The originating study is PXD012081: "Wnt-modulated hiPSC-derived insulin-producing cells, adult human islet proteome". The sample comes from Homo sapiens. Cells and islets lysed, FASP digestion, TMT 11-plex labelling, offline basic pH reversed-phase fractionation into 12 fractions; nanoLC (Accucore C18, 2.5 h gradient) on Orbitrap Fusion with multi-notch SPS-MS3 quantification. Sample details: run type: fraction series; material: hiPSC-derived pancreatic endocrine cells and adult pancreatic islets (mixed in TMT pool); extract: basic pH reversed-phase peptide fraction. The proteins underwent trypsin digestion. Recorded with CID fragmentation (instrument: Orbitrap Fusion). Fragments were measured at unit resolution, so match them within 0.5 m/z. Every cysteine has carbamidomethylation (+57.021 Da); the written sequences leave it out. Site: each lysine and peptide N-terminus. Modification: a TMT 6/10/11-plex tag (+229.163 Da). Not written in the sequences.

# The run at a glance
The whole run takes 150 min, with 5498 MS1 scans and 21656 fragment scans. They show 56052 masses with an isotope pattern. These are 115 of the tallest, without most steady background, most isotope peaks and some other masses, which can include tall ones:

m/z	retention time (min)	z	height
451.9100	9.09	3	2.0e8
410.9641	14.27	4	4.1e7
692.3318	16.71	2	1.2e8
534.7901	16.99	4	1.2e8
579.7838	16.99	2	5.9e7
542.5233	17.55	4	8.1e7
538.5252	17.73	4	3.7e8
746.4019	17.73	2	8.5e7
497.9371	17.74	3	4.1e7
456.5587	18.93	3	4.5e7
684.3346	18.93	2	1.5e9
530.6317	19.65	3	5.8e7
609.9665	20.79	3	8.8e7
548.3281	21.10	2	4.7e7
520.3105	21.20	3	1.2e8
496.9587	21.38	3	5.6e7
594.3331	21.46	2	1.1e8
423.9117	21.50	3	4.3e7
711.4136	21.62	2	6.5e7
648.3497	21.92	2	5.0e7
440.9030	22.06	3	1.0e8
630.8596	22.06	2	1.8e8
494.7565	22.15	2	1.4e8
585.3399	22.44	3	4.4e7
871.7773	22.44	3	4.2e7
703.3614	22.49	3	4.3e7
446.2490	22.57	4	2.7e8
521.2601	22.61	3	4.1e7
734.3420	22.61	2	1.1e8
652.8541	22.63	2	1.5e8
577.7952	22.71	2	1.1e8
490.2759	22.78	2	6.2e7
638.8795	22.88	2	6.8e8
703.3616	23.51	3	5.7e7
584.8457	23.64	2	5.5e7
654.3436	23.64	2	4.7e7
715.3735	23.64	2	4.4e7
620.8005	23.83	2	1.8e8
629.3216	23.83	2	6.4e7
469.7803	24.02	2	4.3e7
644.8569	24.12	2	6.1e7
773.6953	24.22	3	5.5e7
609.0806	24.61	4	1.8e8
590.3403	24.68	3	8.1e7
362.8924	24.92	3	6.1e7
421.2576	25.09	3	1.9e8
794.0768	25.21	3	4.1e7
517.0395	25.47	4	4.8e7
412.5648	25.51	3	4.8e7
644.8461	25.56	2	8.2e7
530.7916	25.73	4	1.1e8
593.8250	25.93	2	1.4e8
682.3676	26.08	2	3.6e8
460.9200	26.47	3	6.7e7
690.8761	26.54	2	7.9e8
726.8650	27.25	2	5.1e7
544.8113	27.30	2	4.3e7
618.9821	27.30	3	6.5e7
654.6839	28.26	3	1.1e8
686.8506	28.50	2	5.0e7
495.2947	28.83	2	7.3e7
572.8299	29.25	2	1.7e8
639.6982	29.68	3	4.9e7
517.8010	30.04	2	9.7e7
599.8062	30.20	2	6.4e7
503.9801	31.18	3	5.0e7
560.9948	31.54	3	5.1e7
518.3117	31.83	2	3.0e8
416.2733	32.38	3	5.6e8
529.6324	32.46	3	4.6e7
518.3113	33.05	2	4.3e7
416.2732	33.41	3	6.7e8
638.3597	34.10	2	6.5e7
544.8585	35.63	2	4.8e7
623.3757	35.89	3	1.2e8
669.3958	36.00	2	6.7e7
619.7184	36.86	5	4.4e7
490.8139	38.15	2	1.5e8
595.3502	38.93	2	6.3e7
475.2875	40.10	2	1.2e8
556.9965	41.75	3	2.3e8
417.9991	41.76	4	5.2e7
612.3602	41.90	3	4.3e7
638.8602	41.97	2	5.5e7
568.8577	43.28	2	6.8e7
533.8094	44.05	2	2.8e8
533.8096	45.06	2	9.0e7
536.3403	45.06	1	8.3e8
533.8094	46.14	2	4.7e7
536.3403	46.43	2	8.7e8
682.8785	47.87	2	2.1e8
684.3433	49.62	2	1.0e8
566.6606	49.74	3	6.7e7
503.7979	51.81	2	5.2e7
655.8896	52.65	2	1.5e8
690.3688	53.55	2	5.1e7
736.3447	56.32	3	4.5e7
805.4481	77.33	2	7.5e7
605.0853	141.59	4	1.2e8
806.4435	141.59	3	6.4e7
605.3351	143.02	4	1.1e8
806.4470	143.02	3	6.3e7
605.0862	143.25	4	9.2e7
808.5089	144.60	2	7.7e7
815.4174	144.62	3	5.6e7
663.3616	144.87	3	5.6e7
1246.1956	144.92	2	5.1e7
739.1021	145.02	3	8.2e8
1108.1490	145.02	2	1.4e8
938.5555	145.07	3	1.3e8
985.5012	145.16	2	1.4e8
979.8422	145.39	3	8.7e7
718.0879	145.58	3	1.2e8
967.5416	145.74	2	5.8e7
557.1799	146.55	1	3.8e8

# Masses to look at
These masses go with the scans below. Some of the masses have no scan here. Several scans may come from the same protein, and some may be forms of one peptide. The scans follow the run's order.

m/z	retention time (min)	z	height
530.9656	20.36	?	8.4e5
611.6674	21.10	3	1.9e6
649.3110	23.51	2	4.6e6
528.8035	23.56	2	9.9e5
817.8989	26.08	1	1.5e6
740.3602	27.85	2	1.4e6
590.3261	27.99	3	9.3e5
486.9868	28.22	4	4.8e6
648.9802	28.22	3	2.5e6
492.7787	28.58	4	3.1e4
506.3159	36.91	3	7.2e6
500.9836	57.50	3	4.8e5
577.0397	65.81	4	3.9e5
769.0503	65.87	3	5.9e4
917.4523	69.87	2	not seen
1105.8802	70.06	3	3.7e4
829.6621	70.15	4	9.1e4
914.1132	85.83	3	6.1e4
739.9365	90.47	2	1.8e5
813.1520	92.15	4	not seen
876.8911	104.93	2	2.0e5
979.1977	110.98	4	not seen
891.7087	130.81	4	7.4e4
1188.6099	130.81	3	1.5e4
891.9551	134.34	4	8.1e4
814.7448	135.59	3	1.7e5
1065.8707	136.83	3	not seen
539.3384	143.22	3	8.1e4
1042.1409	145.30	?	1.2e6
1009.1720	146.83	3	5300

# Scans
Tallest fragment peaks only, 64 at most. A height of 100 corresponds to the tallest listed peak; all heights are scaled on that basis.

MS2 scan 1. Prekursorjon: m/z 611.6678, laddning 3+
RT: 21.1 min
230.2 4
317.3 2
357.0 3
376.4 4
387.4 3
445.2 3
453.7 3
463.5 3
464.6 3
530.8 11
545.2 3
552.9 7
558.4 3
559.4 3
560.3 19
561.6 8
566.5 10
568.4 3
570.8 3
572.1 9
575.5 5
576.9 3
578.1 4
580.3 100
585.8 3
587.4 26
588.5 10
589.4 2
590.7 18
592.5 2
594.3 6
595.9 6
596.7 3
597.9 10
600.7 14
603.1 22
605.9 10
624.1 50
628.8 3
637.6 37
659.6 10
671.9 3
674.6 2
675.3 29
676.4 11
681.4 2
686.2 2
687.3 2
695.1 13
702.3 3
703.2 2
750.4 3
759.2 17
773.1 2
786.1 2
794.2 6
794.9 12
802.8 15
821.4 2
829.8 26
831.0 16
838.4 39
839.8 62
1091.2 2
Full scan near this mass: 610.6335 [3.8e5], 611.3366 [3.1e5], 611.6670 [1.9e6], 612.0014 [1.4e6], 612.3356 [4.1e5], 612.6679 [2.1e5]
Top candidate: SQDDVKDAAQAAR (prob. 99%)
Matched peaks: y9(2+) (580.3), b7(2+) (624.1), y10(2+) (637.6), b4 (675.3), y6 (587.4), b12(2+) (829.8), b3 (560.3), y12(2+) or b10(2+) (759.2), y11(2+) or b9(2+) (695.1), b11(2+) (794.9), b4 M+1 (676.4), y8(2+) (530.8), y6 M+1 (588.5), b6(2+) (566.5), b8(2+) (659.6), p-18(3+) (605.9), y7 (702.3)

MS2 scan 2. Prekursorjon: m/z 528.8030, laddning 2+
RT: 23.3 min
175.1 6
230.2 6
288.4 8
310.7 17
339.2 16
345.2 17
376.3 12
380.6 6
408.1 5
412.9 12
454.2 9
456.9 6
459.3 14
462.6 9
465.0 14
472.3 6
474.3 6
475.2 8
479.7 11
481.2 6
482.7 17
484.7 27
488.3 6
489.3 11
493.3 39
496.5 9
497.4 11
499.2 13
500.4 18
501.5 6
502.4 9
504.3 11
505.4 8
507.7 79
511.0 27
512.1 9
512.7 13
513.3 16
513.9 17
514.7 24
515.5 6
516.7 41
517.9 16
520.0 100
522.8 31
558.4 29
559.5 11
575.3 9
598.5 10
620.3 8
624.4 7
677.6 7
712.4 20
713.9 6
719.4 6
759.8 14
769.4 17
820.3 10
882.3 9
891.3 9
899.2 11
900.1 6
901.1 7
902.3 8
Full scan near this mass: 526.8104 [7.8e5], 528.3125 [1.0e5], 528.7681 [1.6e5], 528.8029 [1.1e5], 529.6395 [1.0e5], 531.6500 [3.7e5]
Top candidate: DNVPNLR (prob. 95%)
Matched peaks: p-18(2+) (520.0), b3 (558.4), y6 (712.4), b1 (345.2), b5 (769.4), b2 (459.3), y4 (499.2), b3 M+1 (559.5), y5 (598.5), y2 (288.4), y1 (175.1), y4-18 (481.2)

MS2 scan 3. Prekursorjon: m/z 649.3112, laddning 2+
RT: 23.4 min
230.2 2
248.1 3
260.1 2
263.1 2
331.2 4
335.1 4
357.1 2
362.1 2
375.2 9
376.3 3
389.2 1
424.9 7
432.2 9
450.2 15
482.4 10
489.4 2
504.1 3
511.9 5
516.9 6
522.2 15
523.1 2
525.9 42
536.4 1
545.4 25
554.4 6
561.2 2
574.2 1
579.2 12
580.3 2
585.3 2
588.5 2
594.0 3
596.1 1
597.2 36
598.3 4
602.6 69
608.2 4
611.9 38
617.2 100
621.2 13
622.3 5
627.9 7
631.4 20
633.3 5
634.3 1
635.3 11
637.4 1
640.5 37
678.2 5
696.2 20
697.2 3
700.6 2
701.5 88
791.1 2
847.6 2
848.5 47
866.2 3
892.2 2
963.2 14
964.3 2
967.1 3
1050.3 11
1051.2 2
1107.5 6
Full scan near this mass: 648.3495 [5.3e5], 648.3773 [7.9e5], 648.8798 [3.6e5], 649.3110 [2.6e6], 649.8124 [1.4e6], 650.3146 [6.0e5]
Top candidate: TTGIVM[Oxidation]DSGDG (prob. 99%)
Matched peaks: b5 (701.5), b4 (602.6), b6 (848.5), p-18(2+) (640.5), y6 (597.2), y7 (696.2), y5 (450.2), b7 (963.2), y6-18 (579.2), b8 (1050.3), b2 (432.2), b9 (1107.5), y7-18 (678.2), b1 (331.2), y4 (335.1), y6 M+1 (598.3), y3 (248.1), y7 M+1 (697.2), y9 (866.2), b7 M+1 (964.3), y6-18 M+1 (580.3), b3 (489.4), b8 M+1 (1051.2)

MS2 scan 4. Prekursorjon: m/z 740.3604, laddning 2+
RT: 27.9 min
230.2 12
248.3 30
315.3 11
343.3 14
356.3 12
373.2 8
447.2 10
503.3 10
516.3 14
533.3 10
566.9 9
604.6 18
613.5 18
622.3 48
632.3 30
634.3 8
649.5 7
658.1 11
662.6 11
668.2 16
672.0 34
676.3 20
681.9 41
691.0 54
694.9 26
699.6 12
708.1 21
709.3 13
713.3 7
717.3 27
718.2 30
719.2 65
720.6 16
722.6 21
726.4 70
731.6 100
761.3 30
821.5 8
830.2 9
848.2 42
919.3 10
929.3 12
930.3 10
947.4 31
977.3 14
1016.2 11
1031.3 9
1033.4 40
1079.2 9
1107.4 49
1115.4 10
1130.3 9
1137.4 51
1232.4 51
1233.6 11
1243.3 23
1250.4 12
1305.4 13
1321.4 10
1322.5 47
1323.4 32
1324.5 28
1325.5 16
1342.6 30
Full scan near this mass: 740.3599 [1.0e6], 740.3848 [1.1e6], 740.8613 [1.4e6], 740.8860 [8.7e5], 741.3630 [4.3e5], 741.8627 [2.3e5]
Top candidate: LCEESVCPTR (prob. 99%)
Matched peaks: p-18(2+) (731.6), y6 (719.2), y9 (1137.4), b7 (1107.4), y7 (848.2), b6 (947.4), b4 (761.3), y5 or b3 (632.3), y8 (977.3), b1 (343.3), b9 (1305.4), b6-18 (929.3), a1 (315.3), b2 (503.3), y4 (533.3), b5-18 or y7-18 (830.2), y3 (373.2)

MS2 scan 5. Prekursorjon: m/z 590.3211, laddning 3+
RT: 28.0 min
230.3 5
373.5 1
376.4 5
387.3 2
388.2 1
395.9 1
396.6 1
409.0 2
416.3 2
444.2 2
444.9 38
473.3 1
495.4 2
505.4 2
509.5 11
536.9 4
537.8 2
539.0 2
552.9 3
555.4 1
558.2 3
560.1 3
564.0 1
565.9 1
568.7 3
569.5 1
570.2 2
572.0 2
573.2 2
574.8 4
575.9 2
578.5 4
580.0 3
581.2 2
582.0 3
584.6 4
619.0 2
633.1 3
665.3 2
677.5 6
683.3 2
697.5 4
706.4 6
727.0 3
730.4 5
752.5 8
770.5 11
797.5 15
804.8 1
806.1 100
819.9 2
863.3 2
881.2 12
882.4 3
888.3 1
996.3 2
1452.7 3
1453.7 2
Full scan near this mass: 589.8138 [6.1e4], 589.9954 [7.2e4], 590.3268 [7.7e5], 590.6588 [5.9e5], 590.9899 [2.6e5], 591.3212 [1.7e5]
Top candidate: WKDESCEK (prob. 99%)
Matched peaks: b3(2+) (444.9), y5 (881.2), b4(2+) (509.5), y4 (752.5), y7(2+) (677.5), y1 (376.4), p-18(3+) (584.6), b7(2+) (697.5), b5(2+) (552.9), y5 M+1 (882.4), b6(2+) (633.1), y3 (665.3), y2 (505.4)

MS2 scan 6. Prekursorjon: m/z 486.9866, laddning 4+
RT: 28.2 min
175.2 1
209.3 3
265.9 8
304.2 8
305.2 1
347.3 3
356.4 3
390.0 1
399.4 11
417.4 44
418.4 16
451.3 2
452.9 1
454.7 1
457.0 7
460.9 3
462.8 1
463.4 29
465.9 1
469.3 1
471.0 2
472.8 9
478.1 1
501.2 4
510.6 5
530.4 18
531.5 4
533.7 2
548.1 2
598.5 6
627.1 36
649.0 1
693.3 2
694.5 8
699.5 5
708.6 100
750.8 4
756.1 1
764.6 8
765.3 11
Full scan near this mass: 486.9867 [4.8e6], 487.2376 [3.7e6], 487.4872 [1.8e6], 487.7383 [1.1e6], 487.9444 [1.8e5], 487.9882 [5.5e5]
Top candidate: HLCHCEEGYILER (prob. 99%)
Matched peaks: b9(2+) (708.6), y3 (417.4), b8(2+) (627.1), y4 (530.4), y3 M+1 (418.4), b10(2+) (765.3), b7(3+) or y3-18 (399.4), b9(3+) (472.8), y2 (304.2), y4(2+) (265.9), b7(2+) (598.5), b9-18(2+) (699.5), y4 M+1 (531.5), y5(2+) (347.3), b6(3+) (356.4), y3(2+) (209.3), b6(2+) (533.7)

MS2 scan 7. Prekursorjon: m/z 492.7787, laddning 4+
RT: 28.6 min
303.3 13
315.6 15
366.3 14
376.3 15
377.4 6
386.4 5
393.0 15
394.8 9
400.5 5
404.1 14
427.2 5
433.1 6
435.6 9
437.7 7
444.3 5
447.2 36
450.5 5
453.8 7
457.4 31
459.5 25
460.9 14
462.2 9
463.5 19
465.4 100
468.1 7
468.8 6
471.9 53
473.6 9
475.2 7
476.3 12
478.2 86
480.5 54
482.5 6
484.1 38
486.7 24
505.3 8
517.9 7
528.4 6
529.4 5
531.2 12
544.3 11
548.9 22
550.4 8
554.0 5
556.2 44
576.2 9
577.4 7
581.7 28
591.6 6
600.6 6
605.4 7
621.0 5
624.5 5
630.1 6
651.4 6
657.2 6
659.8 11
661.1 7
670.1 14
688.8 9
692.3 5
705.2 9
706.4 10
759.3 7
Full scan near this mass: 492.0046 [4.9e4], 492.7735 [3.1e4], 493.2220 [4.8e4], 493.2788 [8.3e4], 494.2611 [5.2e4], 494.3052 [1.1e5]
Top candidate: NKEHEIEVIDQR (prob. 30%) / other (prob. 70%)
Matched peaks: b10(3+) (556.2), b7(3+) (447.2), b5(2+) (548.9), b7(2+) (670.1), y2 (303.3), y4 (531.2), b6(2+) (605.4), y6 (759.3)

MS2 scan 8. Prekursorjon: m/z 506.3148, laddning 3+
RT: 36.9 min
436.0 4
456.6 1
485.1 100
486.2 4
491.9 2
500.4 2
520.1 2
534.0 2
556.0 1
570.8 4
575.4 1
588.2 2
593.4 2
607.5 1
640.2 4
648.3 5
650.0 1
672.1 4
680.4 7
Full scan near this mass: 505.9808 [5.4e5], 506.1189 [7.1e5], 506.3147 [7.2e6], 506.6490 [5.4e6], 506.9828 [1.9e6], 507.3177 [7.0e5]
Top candidate: ILGKPVM[Oxidation]ER (prob. 95%)
Matched peaks: b8(2+) (672.1), b4(2+) (436.0), b6(2+) (534.0)

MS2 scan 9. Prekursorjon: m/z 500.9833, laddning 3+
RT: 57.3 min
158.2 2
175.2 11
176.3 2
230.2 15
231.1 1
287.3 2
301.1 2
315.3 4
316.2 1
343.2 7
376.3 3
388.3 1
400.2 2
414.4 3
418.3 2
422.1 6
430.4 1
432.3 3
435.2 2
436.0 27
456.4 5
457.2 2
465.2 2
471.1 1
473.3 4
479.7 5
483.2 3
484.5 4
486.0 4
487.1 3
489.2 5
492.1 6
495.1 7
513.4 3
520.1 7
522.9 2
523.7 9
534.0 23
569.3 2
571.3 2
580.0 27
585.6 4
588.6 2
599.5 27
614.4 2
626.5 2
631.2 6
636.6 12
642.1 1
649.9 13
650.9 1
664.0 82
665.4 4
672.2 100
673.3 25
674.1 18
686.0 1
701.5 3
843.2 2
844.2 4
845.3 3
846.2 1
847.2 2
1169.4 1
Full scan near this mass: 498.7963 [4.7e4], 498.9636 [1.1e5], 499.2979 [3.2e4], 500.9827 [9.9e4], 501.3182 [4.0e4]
Against scan 8, this peptide measures about 15.99 Da lighter. The peaks in common include scan 8's b4(2+) and b6(2+). Shifted by that mass, divided by the ion's charge: scan 8's b8(2+) to 664.0.
Top candidate: ILGKPVMER (prob. 99%)
Matched peaks: b8(2+) (664.0), b4(2+) (436.0), y8(2+) (580.0), b7(2+) (599.5), b6(2+) (534.0), y1 (175.2), y7(2+) (523.7), b1 (343.2), y5 (631.2), b2 (456.4), y6-18(2+) (486.0), a1 (315.3), b5(2+) (484.5), b3 (513.4), y3-17 (418.3), b2 M+1 (457.2)

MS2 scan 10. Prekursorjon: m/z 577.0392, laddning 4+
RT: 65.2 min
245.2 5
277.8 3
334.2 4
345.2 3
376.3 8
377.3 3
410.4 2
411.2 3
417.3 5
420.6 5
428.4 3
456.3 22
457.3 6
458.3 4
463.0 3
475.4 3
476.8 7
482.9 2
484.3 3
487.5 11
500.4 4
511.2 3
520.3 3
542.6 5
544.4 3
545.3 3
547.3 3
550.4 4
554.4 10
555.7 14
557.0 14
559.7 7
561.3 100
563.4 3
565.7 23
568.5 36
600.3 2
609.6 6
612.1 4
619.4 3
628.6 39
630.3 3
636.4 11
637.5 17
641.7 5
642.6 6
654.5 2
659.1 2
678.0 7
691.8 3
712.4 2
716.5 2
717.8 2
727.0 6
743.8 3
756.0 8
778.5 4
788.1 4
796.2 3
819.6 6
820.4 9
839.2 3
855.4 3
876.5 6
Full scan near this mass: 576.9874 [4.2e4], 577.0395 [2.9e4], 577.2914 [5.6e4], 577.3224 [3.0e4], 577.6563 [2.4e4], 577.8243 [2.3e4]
Top candidate: DGFRDFPAM[Oxidation]VQELHQGGR (prob. 99%)
Matched peaks: b8(2+) (568.5), y5 (554.4), b5 (820.4), y4 (417.3), b1 (345.2)

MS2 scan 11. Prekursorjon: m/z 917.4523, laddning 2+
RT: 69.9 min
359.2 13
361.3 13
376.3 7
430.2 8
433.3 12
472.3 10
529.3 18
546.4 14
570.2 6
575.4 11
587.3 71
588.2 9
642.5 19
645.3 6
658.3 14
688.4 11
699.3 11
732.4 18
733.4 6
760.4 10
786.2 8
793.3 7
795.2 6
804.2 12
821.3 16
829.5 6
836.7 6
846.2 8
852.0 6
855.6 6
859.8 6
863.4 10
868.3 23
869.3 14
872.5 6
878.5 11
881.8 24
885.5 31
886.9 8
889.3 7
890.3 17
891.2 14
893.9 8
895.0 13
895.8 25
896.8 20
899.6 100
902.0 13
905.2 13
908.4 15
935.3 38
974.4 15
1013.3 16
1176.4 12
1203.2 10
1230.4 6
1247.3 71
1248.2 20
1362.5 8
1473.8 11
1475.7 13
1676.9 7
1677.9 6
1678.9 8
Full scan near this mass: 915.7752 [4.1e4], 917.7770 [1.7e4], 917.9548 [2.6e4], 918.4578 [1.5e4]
Top candidate: ELDAYNPNTPEWR (prob. 99%)
Matched peaks: y7 (899.6), y4 or b3 (587.3), y10 (1247.3), b6 (935.3), y10 M+1 (1248.2), b5 (821.3), y8 (1013.3), p-18(2+) (908.4), b4 (658.3), y12 (1475.7), y2 (361.3), b1 (359.2), y9 (1176.4), b11 (1473.8), y5 (688.4), b2 (472.3), y11 (1362.5), a5 (793.3)

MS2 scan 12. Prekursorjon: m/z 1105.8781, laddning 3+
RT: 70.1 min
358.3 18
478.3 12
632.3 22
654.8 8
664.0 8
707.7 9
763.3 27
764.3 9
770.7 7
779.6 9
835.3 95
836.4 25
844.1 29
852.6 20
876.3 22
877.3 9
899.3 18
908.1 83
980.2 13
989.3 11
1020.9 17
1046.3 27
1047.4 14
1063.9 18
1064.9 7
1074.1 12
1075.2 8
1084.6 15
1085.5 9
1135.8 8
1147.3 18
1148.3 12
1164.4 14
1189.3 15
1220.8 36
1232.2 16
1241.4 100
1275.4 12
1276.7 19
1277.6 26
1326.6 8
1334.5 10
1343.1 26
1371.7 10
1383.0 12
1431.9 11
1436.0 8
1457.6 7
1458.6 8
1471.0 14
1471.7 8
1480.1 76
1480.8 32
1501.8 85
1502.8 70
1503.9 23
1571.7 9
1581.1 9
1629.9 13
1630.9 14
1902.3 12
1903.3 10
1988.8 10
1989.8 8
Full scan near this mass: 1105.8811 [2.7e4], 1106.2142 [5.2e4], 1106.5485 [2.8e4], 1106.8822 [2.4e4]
Top candidate: GAPPPGEPGLSHSGSEQPEQTGLLMGGASGGAR (prob. 99%)
Matched peaks: y26(2+) (1241.4), b7 (835.3), y16 (1501.8), b17(2+) (908.1), y31(2+) (1480.1), y16 M+1 (1502.8), b23(2+) (1220.8), b16(2+) (844.1), y9 (763.3), y12 (1046.3), b25(2+) (1343.1), b24(2+) (1277.6), b7 M+1 (836.4), y10 (876.3), y8 (632.3), y22(2+) (1063.9), b2 (358.3), y13 (1147.3), b19(2+) (1020.9), y26-18(2+) (1232.2), b10-18 (1084.6), b11 (1189.3), y12 M+1 (1047.4), y24(2+) or b22(2+) (1164.4), y17 M+1 (1630.9), y17 (1629.9), y13 M+1 (1148.3), y14 (1275.4), y29(2+) (1383.0), y11 or b9 (989.3), y9 M+1 (764.3), y10 M+1 (877.3), b13(2+) (707.7), b15(2+) (779.6), b32(2+) (1571.7), b10-18 M+1 (1085.5), b12 (1326.6), b12(2+) (664.0), b21(2+) (1135.8)

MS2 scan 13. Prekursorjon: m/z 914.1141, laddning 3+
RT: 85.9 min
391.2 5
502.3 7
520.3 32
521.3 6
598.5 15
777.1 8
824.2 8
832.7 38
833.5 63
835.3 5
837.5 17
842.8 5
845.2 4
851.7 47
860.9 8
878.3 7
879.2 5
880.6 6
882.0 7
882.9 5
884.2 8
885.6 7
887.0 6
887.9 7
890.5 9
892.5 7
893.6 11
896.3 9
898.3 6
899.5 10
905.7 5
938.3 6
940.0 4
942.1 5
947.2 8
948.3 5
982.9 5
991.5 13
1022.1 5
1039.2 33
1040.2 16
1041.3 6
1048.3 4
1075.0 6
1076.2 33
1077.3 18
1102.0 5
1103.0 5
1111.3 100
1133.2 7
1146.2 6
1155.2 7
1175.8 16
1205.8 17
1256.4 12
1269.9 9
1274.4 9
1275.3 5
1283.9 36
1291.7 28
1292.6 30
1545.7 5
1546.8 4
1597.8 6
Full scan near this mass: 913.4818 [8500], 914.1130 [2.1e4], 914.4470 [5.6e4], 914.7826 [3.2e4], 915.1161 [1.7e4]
Top candidate: TTCGQGLEGPWERPPPLDESER (prob. 99%)
Matched peaks: b18(2+) (1111.3), b13(2+) (851.7), y14(2+) (832.7), b21(2+) (1283.9), y9 (1039.2), b8 (1076.2), y9(2+) or y4 (520.3), b8 M+1 (1077.3), y21(2+) (1205.8), b19(2+) (1175.8), y9 M+1 (1040.2), y15(3+) or y10(2+) (598.5), b14(2+) (899.5), b21-18(2+) (1274.4), b5 (777.1), b7 (947.2), b9 (1133.2), y19(2+) (1075.0), b18-18(2+) (1102.0), b12 (1545.7), y8 (942.1), a8 (1048.3), b12 M+1 (1546.8), y7 (845.2)

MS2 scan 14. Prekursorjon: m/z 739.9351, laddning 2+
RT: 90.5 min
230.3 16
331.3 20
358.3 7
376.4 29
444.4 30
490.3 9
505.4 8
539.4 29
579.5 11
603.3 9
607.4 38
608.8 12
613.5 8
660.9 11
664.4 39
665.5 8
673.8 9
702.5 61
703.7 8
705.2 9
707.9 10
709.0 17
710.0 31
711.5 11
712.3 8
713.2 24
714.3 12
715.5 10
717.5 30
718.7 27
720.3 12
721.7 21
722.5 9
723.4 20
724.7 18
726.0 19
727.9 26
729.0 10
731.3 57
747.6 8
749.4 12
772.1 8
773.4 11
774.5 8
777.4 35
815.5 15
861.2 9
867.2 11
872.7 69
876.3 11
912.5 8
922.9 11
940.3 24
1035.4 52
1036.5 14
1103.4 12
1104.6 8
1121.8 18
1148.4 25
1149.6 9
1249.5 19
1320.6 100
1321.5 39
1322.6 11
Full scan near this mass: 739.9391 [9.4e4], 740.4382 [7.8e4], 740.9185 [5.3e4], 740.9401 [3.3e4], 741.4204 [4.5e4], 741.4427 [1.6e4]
Top candidate: TLYGIYYK (prob. 99%)
Matched peaks: y5 (872.7), y3 (702.5), p-18(2+) (731.3), y6 (1035.4), b4 (664.4), b3 (607.4), b5 (777.4), b2 (444.4), y2 (539.4), y1 (376.4), b1 (331.3), y4 (815.5), y6 M+1 (1036.5), a3 (579.5), b4 M+1 (665.5), a6 (912.5), y1-18 (358.3)

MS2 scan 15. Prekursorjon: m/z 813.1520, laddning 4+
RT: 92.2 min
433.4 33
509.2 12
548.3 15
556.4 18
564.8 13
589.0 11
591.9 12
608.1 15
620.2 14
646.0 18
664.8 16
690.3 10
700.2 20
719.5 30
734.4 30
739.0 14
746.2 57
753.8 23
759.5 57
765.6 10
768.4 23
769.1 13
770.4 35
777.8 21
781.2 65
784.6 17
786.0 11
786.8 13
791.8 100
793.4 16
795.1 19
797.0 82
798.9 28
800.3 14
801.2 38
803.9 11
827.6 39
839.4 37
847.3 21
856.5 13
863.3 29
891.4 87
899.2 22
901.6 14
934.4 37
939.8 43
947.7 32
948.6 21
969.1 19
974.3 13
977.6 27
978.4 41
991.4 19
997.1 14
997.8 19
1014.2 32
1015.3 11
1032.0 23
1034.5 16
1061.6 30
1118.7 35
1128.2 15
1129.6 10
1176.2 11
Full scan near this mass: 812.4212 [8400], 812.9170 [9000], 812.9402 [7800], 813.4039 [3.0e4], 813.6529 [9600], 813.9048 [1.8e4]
Top candidate: YM[Oxidation]M[Oxidation]IVDPAISSSGPAGSYRPYDEGLRR (prob. 90%)
Matched peaks: b15(2+) or y16(2+) (891.4), y21(3+) (746.2), y18(2+) (978.4), y17(2+) (934.4), y13(2+) (770.4), y21(2+) (1118.7), y19(2+) (1034.5), b4 (800.3), y22(2+) (1176.2), y19(3+) (690.3)

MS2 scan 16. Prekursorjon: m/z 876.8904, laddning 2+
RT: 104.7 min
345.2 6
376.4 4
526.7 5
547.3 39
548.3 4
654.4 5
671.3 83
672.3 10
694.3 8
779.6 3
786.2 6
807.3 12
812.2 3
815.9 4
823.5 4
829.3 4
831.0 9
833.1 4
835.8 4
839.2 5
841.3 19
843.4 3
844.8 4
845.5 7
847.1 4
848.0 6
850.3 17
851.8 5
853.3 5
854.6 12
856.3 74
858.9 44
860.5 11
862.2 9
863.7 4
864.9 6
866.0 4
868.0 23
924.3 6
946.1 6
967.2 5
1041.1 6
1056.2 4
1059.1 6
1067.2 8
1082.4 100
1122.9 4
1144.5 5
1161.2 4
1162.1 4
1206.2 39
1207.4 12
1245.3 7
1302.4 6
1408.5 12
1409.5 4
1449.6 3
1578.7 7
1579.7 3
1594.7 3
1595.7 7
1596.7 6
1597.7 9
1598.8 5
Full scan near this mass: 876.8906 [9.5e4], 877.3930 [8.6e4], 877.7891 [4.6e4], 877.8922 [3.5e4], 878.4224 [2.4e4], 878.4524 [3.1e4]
Top candidate: DSDFLCDYGFER (prob. 99%)
Matched peaks: b7 (1082.4), y5 (671.3), b3 (547.3), y9 (1206.2), p-18(2+) (868.0), b5 (807.3), y11 (1408.5), y9 M+1 (1207.4), y5 M+1 (672.3), b4 (694.3), b11 (1578.7), b8 (1245.3), b9 (1302.4), b1 (345.2), y6 (786.2), y11 M+1 (1409.5), b3 M+1 (548.3), b10 (1449.6), b11 M+1 (1579.7)

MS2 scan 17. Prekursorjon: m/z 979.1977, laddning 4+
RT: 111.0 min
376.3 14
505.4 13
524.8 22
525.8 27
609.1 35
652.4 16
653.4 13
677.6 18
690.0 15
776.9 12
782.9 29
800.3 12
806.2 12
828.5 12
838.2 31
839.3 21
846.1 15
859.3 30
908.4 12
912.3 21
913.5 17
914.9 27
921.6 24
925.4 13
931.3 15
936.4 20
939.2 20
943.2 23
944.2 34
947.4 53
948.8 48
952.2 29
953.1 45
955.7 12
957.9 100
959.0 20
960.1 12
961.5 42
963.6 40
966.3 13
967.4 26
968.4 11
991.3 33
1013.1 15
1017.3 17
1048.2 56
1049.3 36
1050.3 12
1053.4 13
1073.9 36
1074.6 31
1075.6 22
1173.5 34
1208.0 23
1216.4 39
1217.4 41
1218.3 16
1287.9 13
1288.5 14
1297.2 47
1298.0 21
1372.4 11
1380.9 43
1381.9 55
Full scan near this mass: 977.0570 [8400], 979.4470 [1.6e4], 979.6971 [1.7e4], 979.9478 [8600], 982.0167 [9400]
Top candidate: no peptide assigned

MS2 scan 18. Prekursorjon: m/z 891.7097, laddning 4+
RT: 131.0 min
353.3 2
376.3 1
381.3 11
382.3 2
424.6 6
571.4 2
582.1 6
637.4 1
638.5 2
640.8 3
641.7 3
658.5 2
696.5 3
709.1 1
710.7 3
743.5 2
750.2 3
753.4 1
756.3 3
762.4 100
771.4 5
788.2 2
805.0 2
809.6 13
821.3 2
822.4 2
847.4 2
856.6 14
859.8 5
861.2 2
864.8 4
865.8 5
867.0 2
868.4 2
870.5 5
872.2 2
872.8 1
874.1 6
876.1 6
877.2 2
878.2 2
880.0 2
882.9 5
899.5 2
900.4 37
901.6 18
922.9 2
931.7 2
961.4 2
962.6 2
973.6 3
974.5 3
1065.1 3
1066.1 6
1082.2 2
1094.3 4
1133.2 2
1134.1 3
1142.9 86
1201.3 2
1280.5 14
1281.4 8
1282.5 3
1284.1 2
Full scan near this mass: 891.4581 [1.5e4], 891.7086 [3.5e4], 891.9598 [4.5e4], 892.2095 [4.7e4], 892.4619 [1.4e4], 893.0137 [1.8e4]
Top candidate: LLDSLEPPGEPGPSTNIPENDTVDGREEK (prob. 99%)
Matched peaks: y19(3+) (762.4), y19(2+) (1142.9), b6 (900.4), b6 M+1 (901.6), b10 (1280.5), y22(3+) (856.6), y12(2+) or b14(2+) (809.6), b10 M+1 (1281.4), b5 (771.4), y13(2+) (865.8), y15(2+) (973.6), y5 (847.4), b3 (571.4), y14(2+) (922.9), y22(2+) (1284.1), y6 (962.6)

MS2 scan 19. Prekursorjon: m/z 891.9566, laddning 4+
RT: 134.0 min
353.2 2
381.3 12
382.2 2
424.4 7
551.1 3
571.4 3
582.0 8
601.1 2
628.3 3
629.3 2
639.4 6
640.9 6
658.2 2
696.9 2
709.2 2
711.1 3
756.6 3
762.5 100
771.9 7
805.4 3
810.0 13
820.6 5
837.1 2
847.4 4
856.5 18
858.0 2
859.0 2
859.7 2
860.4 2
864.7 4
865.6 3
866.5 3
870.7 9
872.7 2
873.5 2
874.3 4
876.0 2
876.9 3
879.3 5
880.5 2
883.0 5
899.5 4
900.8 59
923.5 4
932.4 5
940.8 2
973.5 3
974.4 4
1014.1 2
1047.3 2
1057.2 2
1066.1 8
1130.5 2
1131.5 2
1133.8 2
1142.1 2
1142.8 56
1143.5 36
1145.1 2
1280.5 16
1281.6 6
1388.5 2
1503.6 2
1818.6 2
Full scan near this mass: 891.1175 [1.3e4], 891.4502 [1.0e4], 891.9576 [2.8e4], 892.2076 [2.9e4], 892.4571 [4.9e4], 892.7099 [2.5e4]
Compared with scan 18, this peptide measures about 0.99 Da heavier. Shared peaks include that scan's b3, b6, b10, y5, y19(2+) and y19(3+).
Top candidate: LLDSLEPPGEPGPSTNIPEN[Deamidated]DTVDGREEK (prob. 95%)
Matched peaks: y19(3+) (762.5), b6 (900.8), y19(2+) (1142.8), b10 (1280.5), b14(2+) or y12(2+) (810.0), y17(2+) (1066.1), y8(2+) (582.0), y5(2+) (424.4), b10 M+1 (1281.6), y9(2+) (639.4), y24(3+) (932.4), y5 (847.4), y14(2+) (923.5), y13(2+) (866.5), b3 (571.4), b15(2+) (860.4), b9-18 (1133.8), a6 (872.7), y10(2+) (696.9)

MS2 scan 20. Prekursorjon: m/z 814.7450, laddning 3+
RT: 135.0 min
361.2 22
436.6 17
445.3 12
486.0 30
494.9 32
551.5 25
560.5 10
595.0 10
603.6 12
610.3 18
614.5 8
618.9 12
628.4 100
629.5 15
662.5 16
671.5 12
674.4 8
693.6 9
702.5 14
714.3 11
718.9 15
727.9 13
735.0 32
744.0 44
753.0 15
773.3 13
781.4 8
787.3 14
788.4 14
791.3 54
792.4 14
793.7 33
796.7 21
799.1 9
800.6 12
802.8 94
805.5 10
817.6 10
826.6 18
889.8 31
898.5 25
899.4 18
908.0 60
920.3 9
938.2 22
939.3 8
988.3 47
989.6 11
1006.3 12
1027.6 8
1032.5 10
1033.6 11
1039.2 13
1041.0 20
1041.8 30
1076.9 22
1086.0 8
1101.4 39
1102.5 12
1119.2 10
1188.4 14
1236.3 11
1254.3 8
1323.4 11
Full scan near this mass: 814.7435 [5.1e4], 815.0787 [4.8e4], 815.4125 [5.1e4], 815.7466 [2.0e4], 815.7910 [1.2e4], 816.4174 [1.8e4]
Top candidate: D[Dehydrated]LYANTVLSGGTTM[Oxidation]YPGIADR (prob. 85%) / other (prob. 15%)
Matched peaks: y6 (628.4), b15(2+) (908.0), y7 (791.3), b7 (988.3), b13-18(2+) (744.0), b8 (1101.4), b7(2+) (494.9), b18(2+) (1041.8), b19(2+) (1076.9), y8 (938.2), y3 (361.2), y6-18 (610.3), b14(2+) (826.6), y6 M+1 (629.5), b13(2+) (753.0), b5 (788.4), b12(2+) (702.5), b9 (1188.4), y7 M+1 (792.4), y14(2+) (727.9), y7-18 (773.3), y13(2+) (671.5), b8 M+1 (1102.5), b18-18(2+) (1032.5), y18(2+) or y8-18 (920.3), y12 (1254.3), y8 M+1 (939.3), b4 (674.4)

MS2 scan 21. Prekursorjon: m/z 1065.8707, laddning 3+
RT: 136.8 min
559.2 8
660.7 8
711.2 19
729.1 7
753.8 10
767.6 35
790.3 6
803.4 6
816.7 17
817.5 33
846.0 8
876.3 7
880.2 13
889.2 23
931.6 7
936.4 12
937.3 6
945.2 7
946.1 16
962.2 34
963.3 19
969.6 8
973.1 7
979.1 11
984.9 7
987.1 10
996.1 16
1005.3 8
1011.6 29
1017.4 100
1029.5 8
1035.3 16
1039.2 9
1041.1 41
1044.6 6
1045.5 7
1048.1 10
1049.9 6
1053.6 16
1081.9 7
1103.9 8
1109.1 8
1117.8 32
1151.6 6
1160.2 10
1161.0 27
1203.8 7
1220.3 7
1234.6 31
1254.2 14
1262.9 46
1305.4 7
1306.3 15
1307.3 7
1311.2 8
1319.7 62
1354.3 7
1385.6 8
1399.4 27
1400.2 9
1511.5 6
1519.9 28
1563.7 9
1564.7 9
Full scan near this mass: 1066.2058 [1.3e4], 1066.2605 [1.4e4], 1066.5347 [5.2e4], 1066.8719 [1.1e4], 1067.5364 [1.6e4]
Top candidate: GLTCEGDKTIVGSITNTNFGICHDAG (prob. 99%)
Matched peaks: b24(3+) (1017.4), b20(2+) (1262.9), b25(3+) (1041.1), b10(2+) (767.6), b7 (962.2), y19(2+) (1117.8), b19(2+) (1234.6), b18(2+) (1161.0), b22(2+) (1399.4), b13(2+) (889.2), b7 M+1 (963.3), y7-18 or b9(2+) (711.2), b11(2+) (816.7), b15(2+) (996.1), y12 (1306.3), b14-18(2+) (936.4), b23(3+) (979.1), b15-18(2+) (987.1), y14(2+) (753.8), y15 (1563.7), y15 M+1 (1564.7), b8(2+) (660.7), y5 (559.2), y7 (729.1), y21(2+) (1203.8), y8 (876.3), y12 M+1 (1307.3), b5 (790.3), b18-18(2+) (1151.6)

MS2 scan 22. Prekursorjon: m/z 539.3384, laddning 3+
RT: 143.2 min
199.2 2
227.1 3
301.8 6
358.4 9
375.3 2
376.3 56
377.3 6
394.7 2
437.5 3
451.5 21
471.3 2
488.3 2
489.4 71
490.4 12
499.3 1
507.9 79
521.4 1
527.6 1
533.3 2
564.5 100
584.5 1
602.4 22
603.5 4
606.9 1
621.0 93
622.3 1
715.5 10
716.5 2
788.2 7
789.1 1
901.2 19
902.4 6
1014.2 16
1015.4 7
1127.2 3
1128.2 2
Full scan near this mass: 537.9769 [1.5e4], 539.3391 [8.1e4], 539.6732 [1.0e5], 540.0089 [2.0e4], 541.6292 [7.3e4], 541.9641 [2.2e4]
Top candidate: TLDNDILLIK (prob. 99%)
Matched peaks: b8(2+) (564.5), b9(2+) (621.0), b7(2+) (507.9), y2 (489.4), y1 (376.3), y3 (602.4), b6(2+) (451.5), b6 (901.2), b7 (1014.2), y2 M+1 (490.4), y4 (715.5), y4(2+) (358.4), b5 (788.2), b7 M+1 (1015.4), y3(2+) (301.8), y1 M+1 (377.3), b6 M+1 (902.4), y3 M+1 (603.5), y4 M+1 (716.5), b5 M+1 (789.1)

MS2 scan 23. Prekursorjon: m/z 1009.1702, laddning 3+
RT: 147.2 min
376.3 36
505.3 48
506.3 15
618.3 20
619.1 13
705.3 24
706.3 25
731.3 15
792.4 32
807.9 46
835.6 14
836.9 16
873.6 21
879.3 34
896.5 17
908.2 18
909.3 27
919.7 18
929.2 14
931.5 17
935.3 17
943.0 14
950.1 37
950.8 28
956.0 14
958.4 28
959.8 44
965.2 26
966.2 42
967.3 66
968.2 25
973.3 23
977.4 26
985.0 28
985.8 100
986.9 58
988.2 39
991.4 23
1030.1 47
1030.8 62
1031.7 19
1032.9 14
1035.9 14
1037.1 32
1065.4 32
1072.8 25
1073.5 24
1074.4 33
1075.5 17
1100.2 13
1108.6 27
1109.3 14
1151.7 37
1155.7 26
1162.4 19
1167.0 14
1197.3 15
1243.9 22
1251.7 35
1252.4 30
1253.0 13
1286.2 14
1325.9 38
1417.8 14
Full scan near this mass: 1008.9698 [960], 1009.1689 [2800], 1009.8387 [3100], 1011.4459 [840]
Top candidate: LCYVALDFEQEM[Oxidation]ATAASSSSLEK isolated at M+1 (prob. 85%) / other (prob. 15%)
Matched peaks: y2 (505.3), b16(2+) (1030.1), y7 (966.2), b19-18(2+) (1151.7), b14-18(2+) (950.1), y1 (376.3), b21-18(2+) (1251.7), y6 (879.3), y5 (792.4), y9 (1108.6), b17(2+) (1073.5), y4 (705.3), y3 (618.3), b13(2+) (908.2), b6-18 (931.5), y2 M+1 (506.3)

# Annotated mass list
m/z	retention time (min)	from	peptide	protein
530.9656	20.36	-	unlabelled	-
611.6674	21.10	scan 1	SQDDVKDAAQAAR	COL21A1
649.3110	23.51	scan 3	TTGIVM[Oxidation]DSGDG	ACTG1 (or a close relative)
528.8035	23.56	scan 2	DNVPNLR	LRP2
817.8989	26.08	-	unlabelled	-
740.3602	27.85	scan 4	LCEESVCPTR	COL21A1
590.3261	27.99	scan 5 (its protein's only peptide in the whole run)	WKDESCEK	REG1B (rests on one peptide)
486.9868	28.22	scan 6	HLCHCEEGYILER	LRP2
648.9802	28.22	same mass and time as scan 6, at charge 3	HLCHCEEGYILER	LRP2
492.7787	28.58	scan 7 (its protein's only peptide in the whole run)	NKEHEIEVIDQR (only a guess)	YEATS2, if the peptide is right (rests on one peptide)
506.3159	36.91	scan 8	ILGKPVM[Oxidation]ER	GAMT
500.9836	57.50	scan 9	ILGKPVMER	GAMT
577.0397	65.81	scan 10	DGFRDFPAM[Oxidation]VQELHQGGR	GAA
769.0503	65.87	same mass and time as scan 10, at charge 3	DGFRDFPAM[Oxidation]VQELHQGGR	GAA
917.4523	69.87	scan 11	ELDAYNPNTPEWR	SORCS2
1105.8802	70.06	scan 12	GAPPPGEPGLSHSGSEQPEQTGLLMGGASGGAR	BCAM
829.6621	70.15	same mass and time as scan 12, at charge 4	GAPPPGEPGLSHSGSEQPEQTGLLMGGASGGAR	BCAM
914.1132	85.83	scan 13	TTCGQGLEGPWERPPPLDESER	PPP1R1B
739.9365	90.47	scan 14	TLYGIYYK	CLPS
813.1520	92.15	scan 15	YM[Oxidation]M[Oxidation]IVDPAISSSGPAGSYRPYDEGLRR	GAA
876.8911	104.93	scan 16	DSDFLCDYGFER	SORCS2
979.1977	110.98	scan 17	unlabelled	-
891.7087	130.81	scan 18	LLDSLEPPGEPGPSTNIPENDTVDGREEK	TFG
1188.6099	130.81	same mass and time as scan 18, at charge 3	LLDSLEPPGEPGPSTNIPENDTVDGREEK	TFG
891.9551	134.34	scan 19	LLDSLEPPGEPGPSTNIPEN[Deamidated]DTVDGREEK	TFG
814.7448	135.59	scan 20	D[Dehydrated]LYANTVLSGGTTM[Oxidation]YPGIADR	ACTG1 (or a close relative)
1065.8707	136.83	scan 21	GLTCEGDKTIVGSITNTNFGICHDAG	CLPS
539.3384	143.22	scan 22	TLDNDILLIK	PRSS2
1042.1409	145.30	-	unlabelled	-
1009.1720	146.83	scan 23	LCYVALDFEQEM[Oxidation]ATAASSSSLEK isolated at M+1	ACTG1 (or a close relative)

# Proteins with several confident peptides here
- Scans 1 and 4: 2 peptides of Collagen alpha-1(XXI) chain (COL21A1, Q96P44). These scans cover residues 147-159 and 211-220 of its 957 residues.
- Scans 2 and 6: 2 peptides of Low-density lipoprotein receptor-related protein 2 (LRP2, P98164). These scans cover residues 369-381 and 1999-2005 of its 4655 residues.
- Scans 3, 20 and 23: 3 peptides of Actin, cytoplasmic 2 (ACTG1, P63261). These scans cover residues 148-158, 216-238 and 292-312 of its 375 residues. Each could also come from a close relative.
- Scans 10 and 15: 2 peptides of Lysosomal alpha-glucosidase (GAA, P10253). These scans cover residues 419-436 and 438-464 of its 952 residues.
- Scans 11 and 16: 2 peptides of VPS10 domain-containing receptor SorCS2 (SORCS2, Q96PQ0). These scans cover residues 703-714 and 969-981 of its 1159 residues.
- Scans 14 and 21: 2 peptides of Colipase (CLPS, P04118). These scans cover residues 70-77 and 83-108 of its 112 residues.